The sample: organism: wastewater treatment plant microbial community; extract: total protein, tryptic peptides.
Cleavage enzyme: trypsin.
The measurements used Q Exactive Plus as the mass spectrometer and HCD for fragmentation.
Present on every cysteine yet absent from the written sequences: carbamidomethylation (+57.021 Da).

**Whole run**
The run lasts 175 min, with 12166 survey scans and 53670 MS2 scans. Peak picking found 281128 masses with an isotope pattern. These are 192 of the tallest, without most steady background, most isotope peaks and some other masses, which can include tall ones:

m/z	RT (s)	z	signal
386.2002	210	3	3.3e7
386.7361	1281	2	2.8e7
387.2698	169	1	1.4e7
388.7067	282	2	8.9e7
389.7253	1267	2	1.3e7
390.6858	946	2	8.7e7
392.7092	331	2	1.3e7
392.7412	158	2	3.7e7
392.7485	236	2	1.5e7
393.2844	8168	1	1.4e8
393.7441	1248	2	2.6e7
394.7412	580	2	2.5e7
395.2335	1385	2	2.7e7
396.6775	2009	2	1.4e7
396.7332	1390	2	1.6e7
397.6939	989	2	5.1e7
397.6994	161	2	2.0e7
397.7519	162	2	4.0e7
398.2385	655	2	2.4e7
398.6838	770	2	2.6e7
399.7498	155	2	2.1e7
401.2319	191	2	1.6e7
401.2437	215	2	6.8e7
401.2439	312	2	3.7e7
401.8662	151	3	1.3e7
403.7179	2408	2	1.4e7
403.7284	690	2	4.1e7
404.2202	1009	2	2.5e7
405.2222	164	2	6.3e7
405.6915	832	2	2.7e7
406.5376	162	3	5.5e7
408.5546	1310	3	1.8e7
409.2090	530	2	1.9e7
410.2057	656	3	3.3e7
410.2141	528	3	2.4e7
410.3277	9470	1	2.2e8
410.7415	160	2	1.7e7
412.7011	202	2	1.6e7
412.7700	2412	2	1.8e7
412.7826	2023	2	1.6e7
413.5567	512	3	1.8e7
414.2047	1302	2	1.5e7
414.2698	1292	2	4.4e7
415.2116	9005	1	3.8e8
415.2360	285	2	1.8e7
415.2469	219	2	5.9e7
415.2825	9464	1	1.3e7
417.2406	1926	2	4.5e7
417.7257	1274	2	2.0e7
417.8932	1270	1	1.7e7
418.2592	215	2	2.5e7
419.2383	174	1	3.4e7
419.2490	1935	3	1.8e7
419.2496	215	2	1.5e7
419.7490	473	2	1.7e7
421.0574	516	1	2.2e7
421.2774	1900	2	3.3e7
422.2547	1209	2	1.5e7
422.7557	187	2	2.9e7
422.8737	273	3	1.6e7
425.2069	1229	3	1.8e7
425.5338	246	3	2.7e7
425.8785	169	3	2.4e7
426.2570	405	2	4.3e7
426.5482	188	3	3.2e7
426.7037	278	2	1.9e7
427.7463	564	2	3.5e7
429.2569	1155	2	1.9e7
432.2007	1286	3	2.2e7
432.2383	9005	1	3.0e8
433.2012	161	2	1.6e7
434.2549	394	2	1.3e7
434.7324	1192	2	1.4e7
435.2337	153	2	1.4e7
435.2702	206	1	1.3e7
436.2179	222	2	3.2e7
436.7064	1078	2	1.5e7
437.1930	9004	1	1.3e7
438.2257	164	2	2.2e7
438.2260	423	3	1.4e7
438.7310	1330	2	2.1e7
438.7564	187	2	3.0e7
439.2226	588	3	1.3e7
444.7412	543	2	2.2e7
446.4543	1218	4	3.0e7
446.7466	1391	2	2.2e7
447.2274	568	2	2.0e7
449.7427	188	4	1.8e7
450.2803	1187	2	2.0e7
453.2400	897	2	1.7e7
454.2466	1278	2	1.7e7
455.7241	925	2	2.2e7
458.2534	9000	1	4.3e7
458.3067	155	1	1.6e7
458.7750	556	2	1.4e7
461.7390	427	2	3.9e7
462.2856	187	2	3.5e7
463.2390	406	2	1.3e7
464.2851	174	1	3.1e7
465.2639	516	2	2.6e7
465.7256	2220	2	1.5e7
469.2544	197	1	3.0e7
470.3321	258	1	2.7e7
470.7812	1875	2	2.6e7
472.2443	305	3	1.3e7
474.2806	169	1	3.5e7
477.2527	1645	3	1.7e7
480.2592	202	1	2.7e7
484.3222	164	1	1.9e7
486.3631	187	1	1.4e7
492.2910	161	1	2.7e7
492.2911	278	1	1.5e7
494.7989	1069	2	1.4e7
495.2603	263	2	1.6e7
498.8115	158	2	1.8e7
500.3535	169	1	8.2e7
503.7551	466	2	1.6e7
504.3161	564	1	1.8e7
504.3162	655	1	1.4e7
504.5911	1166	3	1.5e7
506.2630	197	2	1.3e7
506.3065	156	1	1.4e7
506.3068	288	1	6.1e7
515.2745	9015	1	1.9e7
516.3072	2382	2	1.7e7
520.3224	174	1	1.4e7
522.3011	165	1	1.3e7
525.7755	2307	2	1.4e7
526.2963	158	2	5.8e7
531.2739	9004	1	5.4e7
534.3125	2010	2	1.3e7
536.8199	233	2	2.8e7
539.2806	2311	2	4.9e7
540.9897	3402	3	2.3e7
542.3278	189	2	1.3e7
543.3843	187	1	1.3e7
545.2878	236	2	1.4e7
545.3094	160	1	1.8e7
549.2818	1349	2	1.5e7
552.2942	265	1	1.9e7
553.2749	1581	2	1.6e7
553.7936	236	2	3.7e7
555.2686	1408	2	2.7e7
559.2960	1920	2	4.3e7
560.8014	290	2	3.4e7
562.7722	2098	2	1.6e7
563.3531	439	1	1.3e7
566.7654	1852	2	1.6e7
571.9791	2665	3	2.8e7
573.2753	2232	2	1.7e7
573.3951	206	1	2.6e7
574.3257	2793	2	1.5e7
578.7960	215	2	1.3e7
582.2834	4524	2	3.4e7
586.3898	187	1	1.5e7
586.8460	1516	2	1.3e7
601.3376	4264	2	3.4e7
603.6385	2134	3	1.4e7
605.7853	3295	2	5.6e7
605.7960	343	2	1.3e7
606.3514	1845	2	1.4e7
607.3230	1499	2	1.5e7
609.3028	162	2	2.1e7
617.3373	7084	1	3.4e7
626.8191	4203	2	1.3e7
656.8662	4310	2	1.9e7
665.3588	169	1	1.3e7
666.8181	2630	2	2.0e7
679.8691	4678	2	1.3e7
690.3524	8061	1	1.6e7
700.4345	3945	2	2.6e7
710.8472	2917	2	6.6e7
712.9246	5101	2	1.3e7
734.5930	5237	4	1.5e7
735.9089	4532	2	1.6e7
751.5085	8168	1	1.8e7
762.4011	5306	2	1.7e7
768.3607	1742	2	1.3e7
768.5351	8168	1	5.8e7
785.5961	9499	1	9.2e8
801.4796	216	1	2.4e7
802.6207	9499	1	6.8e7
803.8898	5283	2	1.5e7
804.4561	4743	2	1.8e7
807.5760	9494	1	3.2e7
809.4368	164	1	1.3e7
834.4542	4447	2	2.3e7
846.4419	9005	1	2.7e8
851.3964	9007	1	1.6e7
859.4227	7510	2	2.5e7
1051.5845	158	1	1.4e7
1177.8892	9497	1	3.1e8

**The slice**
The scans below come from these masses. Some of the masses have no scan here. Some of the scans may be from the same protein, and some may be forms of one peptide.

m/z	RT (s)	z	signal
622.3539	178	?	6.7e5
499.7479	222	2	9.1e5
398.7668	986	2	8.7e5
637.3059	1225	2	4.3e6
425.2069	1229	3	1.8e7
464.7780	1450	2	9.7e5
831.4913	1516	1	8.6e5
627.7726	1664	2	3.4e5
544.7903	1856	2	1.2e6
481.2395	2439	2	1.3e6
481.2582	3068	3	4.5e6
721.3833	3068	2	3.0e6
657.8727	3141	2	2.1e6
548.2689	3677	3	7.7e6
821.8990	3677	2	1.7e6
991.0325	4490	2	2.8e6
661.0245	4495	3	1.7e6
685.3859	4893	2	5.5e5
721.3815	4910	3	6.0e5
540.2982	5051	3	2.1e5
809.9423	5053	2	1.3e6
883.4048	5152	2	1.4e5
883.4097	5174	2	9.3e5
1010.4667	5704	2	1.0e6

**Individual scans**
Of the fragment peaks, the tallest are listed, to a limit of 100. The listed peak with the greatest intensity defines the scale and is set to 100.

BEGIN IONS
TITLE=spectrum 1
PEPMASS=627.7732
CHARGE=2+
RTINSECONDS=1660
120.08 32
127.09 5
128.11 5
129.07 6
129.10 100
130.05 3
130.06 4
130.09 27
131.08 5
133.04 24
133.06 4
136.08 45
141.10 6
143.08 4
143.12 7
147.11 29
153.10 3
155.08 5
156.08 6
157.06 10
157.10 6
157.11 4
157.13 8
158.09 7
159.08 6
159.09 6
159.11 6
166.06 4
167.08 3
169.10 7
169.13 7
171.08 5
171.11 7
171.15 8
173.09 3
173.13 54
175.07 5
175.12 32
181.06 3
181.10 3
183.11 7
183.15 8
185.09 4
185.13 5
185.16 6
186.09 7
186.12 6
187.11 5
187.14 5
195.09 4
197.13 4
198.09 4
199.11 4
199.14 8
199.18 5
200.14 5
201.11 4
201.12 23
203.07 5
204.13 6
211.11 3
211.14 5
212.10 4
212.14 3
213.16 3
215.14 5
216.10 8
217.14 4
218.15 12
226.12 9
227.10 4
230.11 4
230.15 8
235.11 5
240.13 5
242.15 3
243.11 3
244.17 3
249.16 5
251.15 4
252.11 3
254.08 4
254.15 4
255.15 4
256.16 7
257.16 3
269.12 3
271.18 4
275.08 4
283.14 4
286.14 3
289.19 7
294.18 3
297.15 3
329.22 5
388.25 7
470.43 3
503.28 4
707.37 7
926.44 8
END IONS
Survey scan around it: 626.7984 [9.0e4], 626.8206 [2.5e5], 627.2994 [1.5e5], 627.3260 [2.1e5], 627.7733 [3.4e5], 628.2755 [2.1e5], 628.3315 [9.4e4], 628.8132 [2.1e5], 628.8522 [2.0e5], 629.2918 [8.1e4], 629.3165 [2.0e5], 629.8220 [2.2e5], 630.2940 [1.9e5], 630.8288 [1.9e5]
Peptide: SDCNAGFDVAAK - 0.99
From: SLH domain-containing protein (BN381_350100, R4Z0P3, Candidatus Neomicrothrix)
Identified fragments:
120.08	imm F
129.10	y1-H2O
130.09	y1-NH3
133.04	imm C(cam)
147.11	y1
175.07	a2
200.14	y2-H2O
201.12	y2-NH3
203.07	b2
218.15	y2
271.18	y3-H2O
289.19	y3
388.25	y4
503.28	y5
707.37	y7

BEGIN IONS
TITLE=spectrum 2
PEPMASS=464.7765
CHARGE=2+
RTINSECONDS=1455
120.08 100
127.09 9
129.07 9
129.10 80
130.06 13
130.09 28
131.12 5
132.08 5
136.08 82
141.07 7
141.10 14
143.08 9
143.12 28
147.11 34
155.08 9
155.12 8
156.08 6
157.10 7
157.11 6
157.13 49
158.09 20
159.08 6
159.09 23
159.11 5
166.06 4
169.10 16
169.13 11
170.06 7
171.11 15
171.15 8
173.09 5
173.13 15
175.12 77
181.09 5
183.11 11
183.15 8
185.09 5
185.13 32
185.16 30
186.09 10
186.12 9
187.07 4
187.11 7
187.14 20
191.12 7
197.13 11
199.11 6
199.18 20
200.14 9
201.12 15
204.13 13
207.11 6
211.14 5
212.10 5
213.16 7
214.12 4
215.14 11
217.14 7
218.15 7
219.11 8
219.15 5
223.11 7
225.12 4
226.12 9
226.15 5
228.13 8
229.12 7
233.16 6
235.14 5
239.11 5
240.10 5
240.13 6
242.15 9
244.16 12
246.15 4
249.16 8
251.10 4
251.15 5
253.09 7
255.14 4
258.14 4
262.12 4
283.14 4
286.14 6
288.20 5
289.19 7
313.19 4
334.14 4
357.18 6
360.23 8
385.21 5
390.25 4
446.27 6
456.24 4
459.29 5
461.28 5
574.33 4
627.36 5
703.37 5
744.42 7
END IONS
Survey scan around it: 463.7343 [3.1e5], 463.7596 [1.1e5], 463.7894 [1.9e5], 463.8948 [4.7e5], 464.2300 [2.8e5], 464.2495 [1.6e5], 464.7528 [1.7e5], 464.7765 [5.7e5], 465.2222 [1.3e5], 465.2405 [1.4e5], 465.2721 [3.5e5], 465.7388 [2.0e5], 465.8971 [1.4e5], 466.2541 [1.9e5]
Peptide: LAADVVAAAK - 0.90
From: a variant or close relative of Triosephosphate isomerase (tpiA, A0A6A7RSH1, Candidatus Accumulibacter)
Identified fragments:
129.10	y1-H2O
130.09	y1-NH3
147.11	y1
157.13	a2
185.13	b2
200.14	y2-H2O
201.12	y2-NH3
218.15	y2
289.19	y3
360.23	y4
459.29	y5
744.42	y8

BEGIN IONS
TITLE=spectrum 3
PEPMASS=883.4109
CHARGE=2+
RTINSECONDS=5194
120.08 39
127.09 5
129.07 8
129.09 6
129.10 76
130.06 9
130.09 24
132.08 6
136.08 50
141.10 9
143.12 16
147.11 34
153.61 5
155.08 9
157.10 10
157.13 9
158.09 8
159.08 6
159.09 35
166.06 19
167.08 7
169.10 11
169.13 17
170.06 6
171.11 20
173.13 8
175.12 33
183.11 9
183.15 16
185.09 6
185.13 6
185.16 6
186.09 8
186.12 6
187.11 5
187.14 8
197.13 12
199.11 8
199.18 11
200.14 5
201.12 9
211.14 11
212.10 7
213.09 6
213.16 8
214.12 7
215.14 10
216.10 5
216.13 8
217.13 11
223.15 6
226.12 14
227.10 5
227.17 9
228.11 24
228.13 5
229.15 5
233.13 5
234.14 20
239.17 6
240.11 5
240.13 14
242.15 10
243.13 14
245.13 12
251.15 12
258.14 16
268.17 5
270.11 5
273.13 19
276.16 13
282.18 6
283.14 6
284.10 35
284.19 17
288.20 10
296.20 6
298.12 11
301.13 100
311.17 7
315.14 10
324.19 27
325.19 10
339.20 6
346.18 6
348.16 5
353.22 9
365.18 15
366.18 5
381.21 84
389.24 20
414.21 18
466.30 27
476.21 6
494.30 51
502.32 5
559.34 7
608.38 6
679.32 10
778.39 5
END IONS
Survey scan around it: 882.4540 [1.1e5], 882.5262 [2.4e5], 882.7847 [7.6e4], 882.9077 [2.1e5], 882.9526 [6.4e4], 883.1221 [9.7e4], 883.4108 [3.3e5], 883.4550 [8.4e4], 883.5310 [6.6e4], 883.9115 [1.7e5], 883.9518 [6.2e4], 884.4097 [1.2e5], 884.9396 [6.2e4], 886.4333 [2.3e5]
Peptide: YHLDGWNTVWQMSK isolated at M+1 - 0.99
From: SLH domain-containing protein (BN381_350100, R4Z0P3, Candidatus Neomicrothrix)
Identified fragments:
129.10	y1-H2O
130.09	y1-NH3
136.08	imm Y
147.11	y1
159.09	imm W
216.13	y2-H2O
234.14	y2
273.13	a2
301.13	b2
365.18	y3
366.18	internal-HLD
414.21	b3
476.21	y4-NH3
679.32	y5
778.39	y6

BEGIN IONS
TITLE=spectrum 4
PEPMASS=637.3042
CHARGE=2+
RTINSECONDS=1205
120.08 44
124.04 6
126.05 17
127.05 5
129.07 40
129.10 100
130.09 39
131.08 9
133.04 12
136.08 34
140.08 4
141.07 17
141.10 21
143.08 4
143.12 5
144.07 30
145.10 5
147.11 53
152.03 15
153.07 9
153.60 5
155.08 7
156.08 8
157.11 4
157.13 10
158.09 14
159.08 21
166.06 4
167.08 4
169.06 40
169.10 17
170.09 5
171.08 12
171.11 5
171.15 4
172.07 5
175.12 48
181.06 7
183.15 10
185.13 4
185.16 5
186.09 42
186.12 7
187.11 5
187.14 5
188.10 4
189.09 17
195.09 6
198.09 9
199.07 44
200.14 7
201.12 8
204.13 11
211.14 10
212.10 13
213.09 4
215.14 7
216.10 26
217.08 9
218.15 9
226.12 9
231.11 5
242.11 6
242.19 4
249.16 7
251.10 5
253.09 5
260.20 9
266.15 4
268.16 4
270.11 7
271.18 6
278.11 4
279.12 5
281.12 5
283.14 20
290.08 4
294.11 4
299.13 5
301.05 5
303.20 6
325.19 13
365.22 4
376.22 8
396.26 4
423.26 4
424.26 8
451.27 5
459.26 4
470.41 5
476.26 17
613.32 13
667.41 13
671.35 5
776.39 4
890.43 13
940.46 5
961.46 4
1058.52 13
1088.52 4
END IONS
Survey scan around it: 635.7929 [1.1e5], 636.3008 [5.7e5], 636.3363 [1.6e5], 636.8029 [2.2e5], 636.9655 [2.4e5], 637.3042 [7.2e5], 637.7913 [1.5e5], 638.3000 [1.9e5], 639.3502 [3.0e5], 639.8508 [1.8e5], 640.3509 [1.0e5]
Peptide: TNPANYHGMLR - 0.99
From: Malate dehydrogenase (mdh, A0A080M1J8, Candidatus Accumulibacter)
Identified fragments:
136.08	imm Y
157.11	y1-H2O
158.09	y1-NH3
175.12	y1
188.10	a2
198.09	b2-H2O
199.07	b2-NH3
216.10	b2
271.18	y2-NH3
283.14	internal-NPA
476.26	y4
613.32	y5
776.39	y6
890.43	y7
961.46	y8
1058.52	y9

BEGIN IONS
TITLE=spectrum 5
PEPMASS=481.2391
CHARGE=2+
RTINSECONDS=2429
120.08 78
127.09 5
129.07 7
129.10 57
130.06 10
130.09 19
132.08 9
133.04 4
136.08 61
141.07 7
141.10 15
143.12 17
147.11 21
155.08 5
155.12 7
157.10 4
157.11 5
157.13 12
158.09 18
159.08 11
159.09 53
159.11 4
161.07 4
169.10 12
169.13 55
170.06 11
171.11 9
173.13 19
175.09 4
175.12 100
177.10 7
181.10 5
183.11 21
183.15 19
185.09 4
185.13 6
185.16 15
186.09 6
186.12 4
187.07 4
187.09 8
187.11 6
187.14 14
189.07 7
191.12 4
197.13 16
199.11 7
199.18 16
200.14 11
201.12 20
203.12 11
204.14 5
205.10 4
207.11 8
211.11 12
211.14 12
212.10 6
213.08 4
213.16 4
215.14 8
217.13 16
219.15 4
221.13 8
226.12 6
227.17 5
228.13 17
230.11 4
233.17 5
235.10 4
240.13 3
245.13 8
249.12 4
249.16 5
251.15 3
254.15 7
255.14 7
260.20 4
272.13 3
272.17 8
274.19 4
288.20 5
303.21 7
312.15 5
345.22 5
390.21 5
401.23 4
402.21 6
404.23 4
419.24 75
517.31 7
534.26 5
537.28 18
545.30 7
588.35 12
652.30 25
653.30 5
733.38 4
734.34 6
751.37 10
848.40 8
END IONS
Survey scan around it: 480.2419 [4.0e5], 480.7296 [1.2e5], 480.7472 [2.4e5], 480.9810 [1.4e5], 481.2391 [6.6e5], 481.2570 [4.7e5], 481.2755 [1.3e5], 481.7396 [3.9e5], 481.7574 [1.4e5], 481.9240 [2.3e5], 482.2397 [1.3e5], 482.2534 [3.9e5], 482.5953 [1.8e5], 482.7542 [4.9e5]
Peptide: INAEDPFR - 0.50 or something unlisted - 0.50
From: Biotin carboxylase (ACCUM_4114, A0A5S4EMU8, Candidatus Accumulibacter), if the peptide is right
Identified fragments:
120.08	imm F
157.11	y1-H2O
158.09	y1-NH3
175.12	y1
200.14	a2
211.11	b2-NH3
228.13	b2
401.23	y3-H2O
402.21	y3-NH3
419.24	y3
534.26	y4
734.34	y6
848.40	y7

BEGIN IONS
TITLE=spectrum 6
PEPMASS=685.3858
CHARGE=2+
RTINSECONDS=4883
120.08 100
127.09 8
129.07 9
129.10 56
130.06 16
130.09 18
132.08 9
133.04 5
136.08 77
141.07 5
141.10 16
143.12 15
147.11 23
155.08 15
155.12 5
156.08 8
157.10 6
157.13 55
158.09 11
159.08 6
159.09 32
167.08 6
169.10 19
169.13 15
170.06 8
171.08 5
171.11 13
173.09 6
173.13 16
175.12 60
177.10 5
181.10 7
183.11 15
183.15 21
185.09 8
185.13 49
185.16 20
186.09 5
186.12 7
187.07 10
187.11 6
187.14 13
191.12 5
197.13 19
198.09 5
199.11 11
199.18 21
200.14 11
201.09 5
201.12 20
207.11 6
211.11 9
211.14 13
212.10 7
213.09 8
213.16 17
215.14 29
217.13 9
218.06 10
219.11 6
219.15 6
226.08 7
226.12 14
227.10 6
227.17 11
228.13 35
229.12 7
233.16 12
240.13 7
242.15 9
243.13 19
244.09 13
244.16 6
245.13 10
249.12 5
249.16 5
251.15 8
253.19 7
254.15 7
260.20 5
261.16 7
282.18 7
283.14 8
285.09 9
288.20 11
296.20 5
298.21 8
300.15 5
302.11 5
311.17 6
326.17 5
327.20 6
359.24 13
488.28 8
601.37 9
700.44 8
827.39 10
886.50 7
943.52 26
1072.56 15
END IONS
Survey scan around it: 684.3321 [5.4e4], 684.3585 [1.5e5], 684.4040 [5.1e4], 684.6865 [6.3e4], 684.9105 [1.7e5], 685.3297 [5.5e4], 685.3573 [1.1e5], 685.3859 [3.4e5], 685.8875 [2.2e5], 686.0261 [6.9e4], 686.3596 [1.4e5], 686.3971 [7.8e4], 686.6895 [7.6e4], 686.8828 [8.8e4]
Peptide: ALIEGGEVIEALR - 0.50 or ALIEGGEVIEAIR - 0.50
From: DNA-directed RNA polymerase subunit beta' (rpoC, A0ABX1TZ65, Candidatus Accumulibacter)
Identified fragments, assuming the first:
157.13	a2
158.09	y1-NH3
175.12	y1
185.13	b2
226.08	internal-EGG-H2O
244.09	internal-EGG
288.20	y2
298.21	b3
300.15	internal-IEG
359.24	y3
488.28	y4
601.37	y5
700.44	y6
886.50	y8
943.52	y9
1072.56	y10

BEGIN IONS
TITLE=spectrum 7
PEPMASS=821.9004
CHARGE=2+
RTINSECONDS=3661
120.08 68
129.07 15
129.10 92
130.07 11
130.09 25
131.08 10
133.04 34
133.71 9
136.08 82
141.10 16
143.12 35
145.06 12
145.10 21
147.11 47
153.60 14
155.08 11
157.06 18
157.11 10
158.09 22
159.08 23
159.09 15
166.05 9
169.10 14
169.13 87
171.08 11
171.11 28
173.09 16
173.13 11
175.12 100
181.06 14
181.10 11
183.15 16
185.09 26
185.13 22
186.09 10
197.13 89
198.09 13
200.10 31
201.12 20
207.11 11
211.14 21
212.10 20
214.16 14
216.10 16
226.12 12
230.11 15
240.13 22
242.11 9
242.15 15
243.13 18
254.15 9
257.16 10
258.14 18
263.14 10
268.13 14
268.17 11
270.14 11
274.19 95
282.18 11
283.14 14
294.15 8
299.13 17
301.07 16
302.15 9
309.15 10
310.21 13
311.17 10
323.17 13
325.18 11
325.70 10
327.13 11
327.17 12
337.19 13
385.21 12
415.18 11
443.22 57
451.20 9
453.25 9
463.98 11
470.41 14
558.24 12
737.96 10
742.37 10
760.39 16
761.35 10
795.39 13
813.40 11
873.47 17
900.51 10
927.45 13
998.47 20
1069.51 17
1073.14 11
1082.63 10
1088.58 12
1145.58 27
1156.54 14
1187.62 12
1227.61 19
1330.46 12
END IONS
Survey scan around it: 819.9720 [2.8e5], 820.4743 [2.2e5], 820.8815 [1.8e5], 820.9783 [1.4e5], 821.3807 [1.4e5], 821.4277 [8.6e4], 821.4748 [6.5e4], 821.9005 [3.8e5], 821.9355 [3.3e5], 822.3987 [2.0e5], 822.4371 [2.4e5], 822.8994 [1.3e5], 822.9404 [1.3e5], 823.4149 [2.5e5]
Peptide: GLSSAASAANAAIDHMR - 0.99
From: Malate dehydrogenase (mdh, A0A080M1J8, Candidatus Accumulibacter)
Identified fragments:
143.12	a2
157.11	y1-H2O
158.09	y1-NH3
171.11	b2
175.12	y1
212.10	internal-SAA-H2O
230.11	internal-SAA
240.13	b3-H2O
258.14	b3
327.17	b4-H2O
443.22	y3
558.24	y4
742.37	y6
795.39	y7-H2O
813.40	y7
927.45	y8
998.47	y9
1069.51	y10
1156.54	y11
1227.61	y12

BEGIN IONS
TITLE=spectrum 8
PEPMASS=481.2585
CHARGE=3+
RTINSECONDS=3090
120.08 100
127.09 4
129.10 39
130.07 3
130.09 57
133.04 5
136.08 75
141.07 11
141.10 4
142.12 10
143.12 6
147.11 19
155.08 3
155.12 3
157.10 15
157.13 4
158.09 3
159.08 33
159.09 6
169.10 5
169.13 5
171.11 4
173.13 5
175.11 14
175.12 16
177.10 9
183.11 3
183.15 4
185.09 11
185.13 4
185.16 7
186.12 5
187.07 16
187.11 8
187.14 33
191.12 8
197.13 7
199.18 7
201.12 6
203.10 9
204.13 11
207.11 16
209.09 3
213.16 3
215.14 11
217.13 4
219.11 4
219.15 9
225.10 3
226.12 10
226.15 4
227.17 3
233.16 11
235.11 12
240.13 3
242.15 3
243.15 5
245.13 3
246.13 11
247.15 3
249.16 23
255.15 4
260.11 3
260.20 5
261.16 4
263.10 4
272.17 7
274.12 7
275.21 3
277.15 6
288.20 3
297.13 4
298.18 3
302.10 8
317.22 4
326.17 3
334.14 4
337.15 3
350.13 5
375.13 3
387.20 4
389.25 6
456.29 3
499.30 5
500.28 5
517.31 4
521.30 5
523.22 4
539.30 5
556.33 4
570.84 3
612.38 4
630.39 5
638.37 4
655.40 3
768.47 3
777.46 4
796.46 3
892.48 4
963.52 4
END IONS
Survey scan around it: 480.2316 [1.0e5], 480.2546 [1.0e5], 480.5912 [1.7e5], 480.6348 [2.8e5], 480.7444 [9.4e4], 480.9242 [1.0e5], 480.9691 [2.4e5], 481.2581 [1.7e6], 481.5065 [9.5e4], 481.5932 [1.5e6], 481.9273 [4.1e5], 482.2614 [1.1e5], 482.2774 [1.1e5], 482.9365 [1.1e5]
Peptide: DADVCLLVGARPR - 0.90
From: Malate dehydrogenase (mdh, A0A080M1J8, Candidatus Accumulibacter)
Identified fragments:
133.04	imm C(cam)
158.09	y1-NH3
159.08	a2
175.12	y1
187.07	b2
255.15	y2-NH3
272.17	y2
302.10	b3
521.30	y9 2+
539.30	y5-NH3
556.33	y5
570.84	y10 2+
638.37	y6-NH3
655.40	y6
768.47	y7

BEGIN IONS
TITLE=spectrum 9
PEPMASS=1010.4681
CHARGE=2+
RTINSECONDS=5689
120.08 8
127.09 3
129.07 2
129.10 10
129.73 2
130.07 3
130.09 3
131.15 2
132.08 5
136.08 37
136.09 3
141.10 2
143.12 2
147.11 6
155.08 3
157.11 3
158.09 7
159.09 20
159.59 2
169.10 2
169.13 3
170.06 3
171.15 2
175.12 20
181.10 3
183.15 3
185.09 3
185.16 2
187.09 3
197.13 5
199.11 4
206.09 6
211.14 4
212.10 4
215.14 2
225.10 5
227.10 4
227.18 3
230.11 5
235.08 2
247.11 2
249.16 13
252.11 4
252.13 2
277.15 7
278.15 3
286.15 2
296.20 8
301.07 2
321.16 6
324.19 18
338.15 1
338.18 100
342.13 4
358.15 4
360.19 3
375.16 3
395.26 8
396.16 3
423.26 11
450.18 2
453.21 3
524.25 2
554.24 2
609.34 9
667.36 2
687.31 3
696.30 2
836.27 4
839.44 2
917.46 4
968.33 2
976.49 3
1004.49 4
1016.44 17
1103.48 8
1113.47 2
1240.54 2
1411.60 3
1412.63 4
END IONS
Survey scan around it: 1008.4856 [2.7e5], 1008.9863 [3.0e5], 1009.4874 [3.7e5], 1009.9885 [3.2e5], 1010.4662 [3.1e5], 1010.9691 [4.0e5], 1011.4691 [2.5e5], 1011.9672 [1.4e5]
Peptide: [Gln->pyro-Glu]-QLVVWGNHSPTMYADYR - 0.99
From: Malate dehydrogenase (mdh, A0A080M1J8, Candidatus Accumulibacter)
Identified fragments:
136.08	imm Y
157.11	y1-H2O
158.09	y1-NH3
159.09	imm W
175.12	y1
181.10	internal-PT-H2O
185.09	internal-SP
197.13	a2
199.11	internal-PT
225.10	internal-HS
252.11	internal-NH
286.15	internal-VW
296.20	a3
321.16	y2-NH3
324.19	b3
338.18	y2
358.15	internal-WGN
395.26	a4
396.16	internal-TMY
423.26	b4
453.21	y3
524.25	y4
609.34	b5
687.31	y5
917.46	b8
1004.49	b9
1016.44	y8
1103.48	y9
1240.54	y10
1411.60	y12

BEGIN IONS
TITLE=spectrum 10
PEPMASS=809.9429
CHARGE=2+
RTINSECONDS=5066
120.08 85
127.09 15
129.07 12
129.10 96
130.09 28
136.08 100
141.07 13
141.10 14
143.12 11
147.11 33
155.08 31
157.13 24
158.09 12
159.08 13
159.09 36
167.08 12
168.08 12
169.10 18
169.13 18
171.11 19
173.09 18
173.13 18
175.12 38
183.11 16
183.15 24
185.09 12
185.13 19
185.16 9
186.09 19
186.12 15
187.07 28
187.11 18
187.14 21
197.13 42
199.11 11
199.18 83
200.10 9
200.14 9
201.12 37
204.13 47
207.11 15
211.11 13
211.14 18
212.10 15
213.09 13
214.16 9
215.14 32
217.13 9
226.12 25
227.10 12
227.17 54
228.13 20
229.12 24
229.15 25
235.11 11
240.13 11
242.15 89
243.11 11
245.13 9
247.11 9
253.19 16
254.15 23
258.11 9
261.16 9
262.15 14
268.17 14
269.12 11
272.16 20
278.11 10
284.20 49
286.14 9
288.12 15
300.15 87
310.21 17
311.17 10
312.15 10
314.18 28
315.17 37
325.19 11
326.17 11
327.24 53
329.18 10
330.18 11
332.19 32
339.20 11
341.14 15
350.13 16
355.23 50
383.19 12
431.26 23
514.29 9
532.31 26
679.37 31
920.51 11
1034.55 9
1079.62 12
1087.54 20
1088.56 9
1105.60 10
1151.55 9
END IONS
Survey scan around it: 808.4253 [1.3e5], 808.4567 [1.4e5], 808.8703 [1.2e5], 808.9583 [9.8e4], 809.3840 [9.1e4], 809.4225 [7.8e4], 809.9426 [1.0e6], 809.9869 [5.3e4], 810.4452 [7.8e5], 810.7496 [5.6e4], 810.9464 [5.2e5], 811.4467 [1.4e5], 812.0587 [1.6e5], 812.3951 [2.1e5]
Peptide: ADLLTANGAIFTVQGK - 0.99
From: Malate dehydrogenase (mdh, A0A080M1J8, Candidatus Accumulibacter)
Identified fragments:
120.08	imm F
129.10	y1-H2O
130.09	y1-NH3
147.11	y1
159.08	a2
186.12	y2-H2O
187.07	b2
187.11	y2-NH3
204.13	y2
242.15	internal-GAI
243.11	internal-ANG
272.16	a3
300.15	b3
311.17	internal-TVQ-H2O
314.18	y3-H2O
315.17	y3-NH3
329.18	internal-TVQ
332.19	y3
431.26	y4
532.31	y5
679.37	y6
920.51	y9
1034.55	y10
1088.56	y11-NH3
1105.60	y11

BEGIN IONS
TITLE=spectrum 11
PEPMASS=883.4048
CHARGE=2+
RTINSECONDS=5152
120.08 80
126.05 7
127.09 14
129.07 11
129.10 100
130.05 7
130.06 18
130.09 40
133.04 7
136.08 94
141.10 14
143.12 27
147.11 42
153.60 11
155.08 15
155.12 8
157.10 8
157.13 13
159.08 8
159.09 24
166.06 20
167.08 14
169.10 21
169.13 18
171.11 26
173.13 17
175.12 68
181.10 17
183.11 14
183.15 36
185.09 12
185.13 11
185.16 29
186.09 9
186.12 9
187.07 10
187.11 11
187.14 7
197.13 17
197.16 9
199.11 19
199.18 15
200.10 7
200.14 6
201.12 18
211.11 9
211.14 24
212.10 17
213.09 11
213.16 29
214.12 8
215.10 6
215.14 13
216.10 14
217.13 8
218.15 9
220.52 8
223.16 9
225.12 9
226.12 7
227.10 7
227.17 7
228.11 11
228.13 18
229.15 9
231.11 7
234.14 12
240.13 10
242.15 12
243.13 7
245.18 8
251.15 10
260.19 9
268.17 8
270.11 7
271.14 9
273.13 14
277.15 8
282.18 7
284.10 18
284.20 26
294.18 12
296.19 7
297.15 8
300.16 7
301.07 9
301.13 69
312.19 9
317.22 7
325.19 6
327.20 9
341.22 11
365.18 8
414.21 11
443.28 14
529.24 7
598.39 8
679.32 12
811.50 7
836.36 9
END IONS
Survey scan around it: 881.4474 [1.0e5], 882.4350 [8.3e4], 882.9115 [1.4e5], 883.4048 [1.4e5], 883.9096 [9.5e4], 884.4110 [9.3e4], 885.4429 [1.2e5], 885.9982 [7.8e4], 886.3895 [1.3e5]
Peptide: YHLDGWN[Deamidated]TVWQMSK - 0.55 or YHLDGWNTVWQMSK isolated at M+1 - 0.35
From: SLH domain-containing protein (BN381_350100, R4Z0P3, Candidatus Neomicrothrix)
Identified fragments, assuming the first:
129.10	y1-H2O
130.09	y1-NH3
136.08	imm Y
147.11	y1
159.09	imm W
234.14	y2
273.13	a2
301.13	b2
365.18	y3
414.21	b3
529.24	b4
679.32	y5

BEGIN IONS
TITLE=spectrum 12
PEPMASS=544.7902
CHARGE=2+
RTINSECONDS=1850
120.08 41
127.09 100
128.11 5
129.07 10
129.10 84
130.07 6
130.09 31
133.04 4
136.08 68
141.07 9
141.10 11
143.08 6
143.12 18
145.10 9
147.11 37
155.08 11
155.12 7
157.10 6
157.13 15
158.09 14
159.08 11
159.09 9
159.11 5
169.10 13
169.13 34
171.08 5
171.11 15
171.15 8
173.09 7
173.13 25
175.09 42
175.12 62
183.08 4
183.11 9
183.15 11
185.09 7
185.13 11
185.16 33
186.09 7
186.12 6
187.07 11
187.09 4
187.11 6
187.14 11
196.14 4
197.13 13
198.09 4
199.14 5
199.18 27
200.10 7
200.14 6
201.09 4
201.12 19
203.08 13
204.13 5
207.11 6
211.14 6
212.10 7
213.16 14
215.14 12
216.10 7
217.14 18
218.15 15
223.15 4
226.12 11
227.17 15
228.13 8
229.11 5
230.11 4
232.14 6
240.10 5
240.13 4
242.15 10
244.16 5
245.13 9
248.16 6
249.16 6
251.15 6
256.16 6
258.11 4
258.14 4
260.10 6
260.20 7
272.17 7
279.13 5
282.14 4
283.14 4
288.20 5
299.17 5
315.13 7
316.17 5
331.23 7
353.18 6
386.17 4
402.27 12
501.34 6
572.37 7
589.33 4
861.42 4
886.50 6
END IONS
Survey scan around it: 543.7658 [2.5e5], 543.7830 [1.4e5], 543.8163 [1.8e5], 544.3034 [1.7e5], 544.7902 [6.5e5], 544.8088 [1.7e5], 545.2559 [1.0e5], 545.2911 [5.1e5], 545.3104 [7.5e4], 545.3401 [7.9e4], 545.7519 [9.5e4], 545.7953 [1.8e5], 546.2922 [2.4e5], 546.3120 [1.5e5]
Peptide: AMGEQAVALAK - 0.99
From: Biotin carboxylase (ACCUM_4114, A0A5S4EMU8, Candidatus Accumulibacter)
Identified fragments:
129.10	y1-H2O
130.09	y1-NH3
147.11	y1
175.09	a2
200.14	y2-H2O
201.12	y2-NH3
203.08	b2
218.15	y2
260.10	b3
331.23	y3
402.27	y4
501.34	y5
572.37	y6
886.50	y9

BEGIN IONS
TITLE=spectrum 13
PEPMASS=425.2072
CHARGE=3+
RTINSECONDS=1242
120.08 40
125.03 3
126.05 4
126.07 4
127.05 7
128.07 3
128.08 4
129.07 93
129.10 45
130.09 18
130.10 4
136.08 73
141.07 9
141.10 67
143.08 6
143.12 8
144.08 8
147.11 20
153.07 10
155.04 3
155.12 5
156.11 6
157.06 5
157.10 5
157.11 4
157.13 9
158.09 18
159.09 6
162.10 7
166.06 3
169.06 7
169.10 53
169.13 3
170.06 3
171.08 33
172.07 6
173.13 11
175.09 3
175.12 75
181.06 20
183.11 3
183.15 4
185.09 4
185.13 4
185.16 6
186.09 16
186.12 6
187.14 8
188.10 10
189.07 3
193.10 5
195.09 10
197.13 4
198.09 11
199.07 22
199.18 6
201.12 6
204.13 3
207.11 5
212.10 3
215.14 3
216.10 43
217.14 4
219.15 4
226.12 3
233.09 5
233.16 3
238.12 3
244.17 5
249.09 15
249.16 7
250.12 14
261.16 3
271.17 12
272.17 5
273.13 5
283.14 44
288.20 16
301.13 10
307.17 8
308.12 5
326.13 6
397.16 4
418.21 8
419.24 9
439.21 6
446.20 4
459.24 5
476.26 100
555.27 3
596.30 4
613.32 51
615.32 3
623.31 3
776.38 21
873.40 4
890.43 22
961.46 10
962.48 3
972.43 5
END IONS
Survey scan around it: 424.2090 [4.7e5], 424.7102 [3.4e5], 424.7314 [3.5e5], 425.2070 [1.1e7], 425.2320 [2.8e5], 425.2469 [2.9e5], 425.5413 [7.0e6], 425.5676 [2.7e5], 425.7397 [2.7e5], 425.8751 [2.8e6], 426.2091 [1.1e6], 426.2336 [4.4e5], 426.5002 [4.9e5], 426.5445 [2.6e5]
Same neutral mass as scan 4, at another charge. Shared peaks include that scan's b2, y1, y4, y5, y6, y7 and y8.
Peptide: TNPANYHGMLR - 0.99
From: Malate dehydrogenase (mdh, A0A080M1J8, Candidatus Accumulibacter)
Identified fragments:
136.08	imm Y
157.11	y1-H2O
158.09	y1-NH3
175.12	y1
188.10	a2
198.09	b2-H2O
199.07	b2-NH3
216.10	b2
271.17	y2-NH3
283.14	internal-NPA
288.20	y2
307.17	y5 2+
326.13	internal-HGM
419.24	y3
439.21	internal-HGML
446.20	internal-PANY
459.24	y4-NH3
476.26	y4
596.30	y5-NH3
613.32	y5
776.38	y6
873.40	y7-NH3
890.43	y7
961.46	y8

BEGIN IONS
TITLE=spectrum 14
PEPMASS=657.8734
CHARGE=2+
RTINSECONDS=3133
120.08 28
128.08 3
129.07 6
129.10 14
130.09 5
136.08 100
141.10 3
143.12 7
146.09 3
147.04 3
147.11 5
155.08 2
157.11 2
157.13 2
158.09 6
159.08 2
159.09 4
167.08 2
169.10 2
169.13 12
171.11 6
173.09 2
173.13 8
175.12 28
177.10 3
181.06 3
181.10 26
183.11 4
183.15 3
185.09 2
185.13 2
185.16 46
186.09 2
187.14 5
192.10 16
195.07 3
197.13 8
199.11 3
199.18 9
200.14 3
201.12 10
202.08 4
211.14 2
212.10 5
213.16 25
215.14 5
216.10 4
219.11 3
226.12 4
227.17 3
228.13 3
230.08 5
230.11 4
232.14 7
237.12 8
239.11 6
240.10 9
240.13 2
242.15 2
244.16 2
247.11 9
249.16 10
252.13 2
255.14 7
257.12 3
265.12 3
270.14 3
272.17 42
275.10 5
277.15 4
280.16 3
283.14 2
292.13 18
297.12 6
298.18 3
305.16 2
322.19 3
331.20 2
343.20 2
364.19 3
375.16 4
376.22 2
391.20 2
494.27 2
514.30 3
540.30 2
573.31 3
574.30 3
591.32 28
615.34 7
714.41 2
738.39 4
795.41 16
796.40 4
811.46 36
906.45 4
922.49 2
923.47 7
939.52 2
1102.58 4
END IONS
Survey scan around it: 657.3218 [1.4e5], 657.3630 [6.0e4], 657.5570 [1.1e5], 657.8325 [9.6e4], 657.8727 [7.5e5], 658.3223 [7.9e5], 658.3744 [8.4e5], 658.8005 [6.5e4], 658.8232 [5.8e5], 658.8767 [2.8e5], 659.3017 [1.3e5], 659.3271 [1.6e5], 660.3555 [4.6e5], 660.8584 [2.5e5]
Peptide: VIYQPVTIEPR - 0.99
From: NADH-quinone oxidoreductase subunit C (nuoC, A0ABX1TSN0, Candidatus Accumulibacter)
Identified fragments:
136.08	imm Y
157.11	y1-H2O
158.09	y1-NH3
169.13	internal-PV-CO
173.13	internal-VT-CO
175.12	y1
183.11	internal-VT-H2O
185.16	a2
187.14	internal-TI-CO
197.13	internal-PV
201.12	internal-VT
213.16	b2
215.14	internal-TI
226.12	internal-QP
249.16	internal-IY-CO
255.14	y2-NH3
272.17	y2
277.15	internal-IY
280.16	internal-PVT-H2O
292.13	internal-YQ
298.18	internal-PVT
376.22	b3
514.30	y4
540.30	internal-PVTIE
615.34	y5
714.41	y6
811.46	y7
922.49	y8-NH3
939.52	y8
1102.58	y9

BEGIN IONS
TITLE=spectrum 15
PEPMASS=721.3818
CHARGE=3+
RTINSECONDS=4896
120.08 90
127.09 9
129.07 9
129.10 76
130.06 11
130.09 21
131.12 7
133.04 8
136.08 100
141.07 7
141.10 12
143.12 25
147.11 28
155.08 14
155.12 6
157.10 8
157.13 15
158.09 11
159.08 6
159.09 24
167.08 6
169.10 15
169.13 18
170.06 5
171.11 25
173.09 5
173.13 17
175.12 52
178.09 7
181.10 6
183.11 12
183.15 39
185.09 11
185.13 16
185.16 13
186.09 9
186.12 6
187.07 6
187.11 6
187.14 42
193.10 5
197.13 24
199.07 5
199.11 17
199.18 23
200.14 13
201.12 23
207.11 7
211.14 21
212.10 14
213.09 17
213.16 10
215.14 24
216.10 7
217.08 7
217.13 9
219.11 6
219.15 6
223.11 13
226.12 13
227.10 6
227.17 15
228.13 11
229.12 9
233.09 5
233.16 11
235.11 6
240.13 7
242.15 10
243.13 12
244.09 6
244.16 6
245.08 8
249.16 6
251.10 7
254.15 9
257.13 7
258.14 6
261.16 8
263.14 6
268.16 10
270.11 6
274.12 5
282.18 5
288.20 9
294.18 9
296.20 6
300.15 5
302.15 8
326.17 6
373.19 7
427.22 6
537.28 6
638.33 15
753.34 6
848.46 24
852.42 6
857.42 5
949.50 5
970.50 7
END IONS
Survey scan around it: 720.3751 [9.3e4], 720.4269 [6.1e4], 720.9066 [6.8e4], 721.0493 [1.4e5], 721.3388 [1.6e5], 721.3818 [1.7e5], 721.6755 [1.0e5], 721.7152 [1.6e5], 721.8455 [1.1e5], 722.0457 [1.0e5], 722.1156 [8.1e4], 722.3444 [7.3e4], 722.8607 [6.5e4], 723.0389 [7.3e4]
Peptide: GLMAKPDGSIIETPITTNFR isolated at M+1 - 0.95
From: DNA-directed RNA polymerase subunit beta' (rpoC, A0ABX1TZ65, Candidatus Accumulibacter)
Identified fragments:
120.08	imm F
143.12	a2
158.09	y1-NH3
171.11	b2
175.12	y1
240.13	internal-GSI-H2O
258.14	internal-GSI
270.11	internal-PDG
302.15	b3
373.19	b4
537.28	y4
638.33	y5
848.46	y7
857.42	b9
949.50	y8
970.50	b10

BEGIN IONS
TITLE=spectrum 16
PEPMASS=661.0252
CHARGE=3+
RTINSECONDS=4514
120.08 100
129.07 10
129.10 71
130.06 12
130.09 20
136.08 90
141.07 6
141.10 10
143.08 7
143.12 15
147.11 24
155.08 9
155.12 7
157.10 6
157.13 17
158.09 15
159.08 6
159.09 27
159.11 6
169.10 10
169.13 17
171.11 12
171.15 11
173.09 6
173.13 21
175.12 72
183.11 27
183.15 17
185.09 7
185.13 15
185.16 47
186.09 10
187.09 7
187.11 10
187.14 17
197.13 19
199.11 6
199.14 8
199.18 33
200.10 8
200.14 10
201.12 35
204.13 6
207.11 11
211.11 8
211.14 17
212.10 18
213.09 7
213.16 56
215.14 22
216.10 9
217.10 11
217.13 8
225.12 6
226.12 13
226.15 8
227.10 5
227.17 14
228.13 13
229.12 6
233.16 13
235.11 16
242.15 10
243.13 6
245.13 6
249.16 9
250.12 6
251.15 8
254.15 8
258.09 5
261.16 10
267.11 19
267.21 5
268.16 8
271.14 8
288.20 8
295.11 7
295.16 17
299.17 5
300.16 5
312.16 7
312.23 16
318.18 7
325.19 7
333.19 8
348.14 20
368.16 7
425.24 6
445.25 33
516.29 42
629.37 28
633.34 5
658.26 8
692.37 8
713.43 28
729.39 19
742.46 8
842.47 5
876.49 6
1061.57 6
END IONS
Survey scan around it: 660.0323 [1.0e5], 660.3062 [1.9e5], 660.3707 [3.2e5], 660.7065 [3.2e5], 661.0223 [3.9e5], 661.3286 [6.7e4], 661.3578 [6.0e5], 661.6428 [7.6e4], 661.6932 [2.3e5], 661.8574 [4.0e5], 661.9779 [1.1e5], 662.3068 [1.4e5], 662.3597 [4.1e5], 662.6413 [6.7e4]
Peptide: VLVVGNPCNTNALIAGAAAR - 0.90
From: Malate dehydrogenase (mdh, A0A080M1J8, Candidatus Accumulibacter)
Identified fragments:
158.09	y1-NH3
175.12	y1
185.16	a2
200.10	internal-AGA
213.16	b2
242.15	internal-IAG
271.14	internal-VGN
299.17	internal-NAL
300.16	y3-NH3
312.23	b3
445.25	y5
516.29	y6
629.37	y7
658.26	internal-PCNTNA
742.46	y8

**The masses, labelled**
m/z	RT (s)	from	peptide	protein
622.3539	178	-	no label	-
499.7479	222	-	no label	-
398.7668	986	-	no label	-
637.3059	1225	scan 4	TNPANYHGMLR	mdh
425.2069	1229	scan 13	TNPANYHGMLR	mdh
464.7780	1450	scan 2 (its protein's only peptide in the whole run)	LAADVVAAAK	a variant or close relative of tpiA (rests on one peptide)
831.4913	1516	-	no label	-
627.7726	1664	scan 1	SDCNAGFDVAAK	SLH domain-containing protein (R4Z0P3)
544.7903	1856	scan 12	AMGEQAVALAK	Biotin carboxylase (A0A5S4EMU8)
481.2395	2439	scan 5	INAEDPFR (only a guess)	Biotin carboxylase (A0A5S4EMU8), if the peptide is right
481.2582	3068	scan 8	DADVCLLVGARPR	mdh
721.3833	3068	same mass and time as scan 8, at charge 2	DADVCLLVGARPR	mdh
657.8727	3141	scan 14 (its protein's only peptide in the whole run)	VIYQPVTIEPR	nuoC (rests on one peptide)
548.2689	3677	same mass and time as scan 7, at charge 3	GLSSAASAANAAIDHMR	mdh
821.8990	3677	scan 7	GLSSAASAANAAIDHMR	mdh
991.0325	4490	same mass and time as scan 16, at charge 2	VLVVGNPCNTNALIAGAAAR	mdh
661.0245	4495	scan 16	VLVVGNPCNTNALIAGAAAR	mdh
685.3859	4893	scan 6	ALIEGGEVIEALR (I or L uncertain)	rpoC
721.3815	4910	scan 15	GLMAKPDGSIIETPITTNFR isolated at M+1	rpoC
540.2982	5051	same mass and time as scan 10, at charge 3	ADLLTANGAIFTVQGK	mdh
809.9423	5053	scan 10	ADLLTANGAIFTVQGK	mdh
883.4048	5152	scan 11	YHLDGWN[Deamidated]TVWQMSK (uncertain)	SLH domain-containing protein (R4Z0P3)
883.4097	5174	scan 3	YHLDGWNTVWQMSK isolated at M+1	SLH domain-containing protein (R4Z0P3)
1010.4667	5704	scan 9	[Gln->pyro-Glu]-QLVVWGNHSPTMYADYR	mdh

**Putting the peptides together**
- Scans 1, 3 and 11: 2 peptides of SLH domain-containing protein (BN381_350100, R4Z0P3, Candidatus Neomicrothrix). These scans cover residues 117-130 and 248-259 of its 456 residues.
- Scans 4, 7, 8, 9, 10, 13 and 16: 6 peptides of Malate dehydrogenase (mdh, A0A080M1J8, Candidatus Accumulibacter). These scans cover residues 81-93, 100-115, 127-146, 151-161, 184-200 and 239-255 of its 328 residues.
- Scans 6 and 15: 2 peptides of DNA-directed RNA polymerase subunit beta' (rpoC, A0ABX1TZ65, Candidatus Accumulibacter). These scans cover residues 745-764 and 824-836 of its 1403 residues.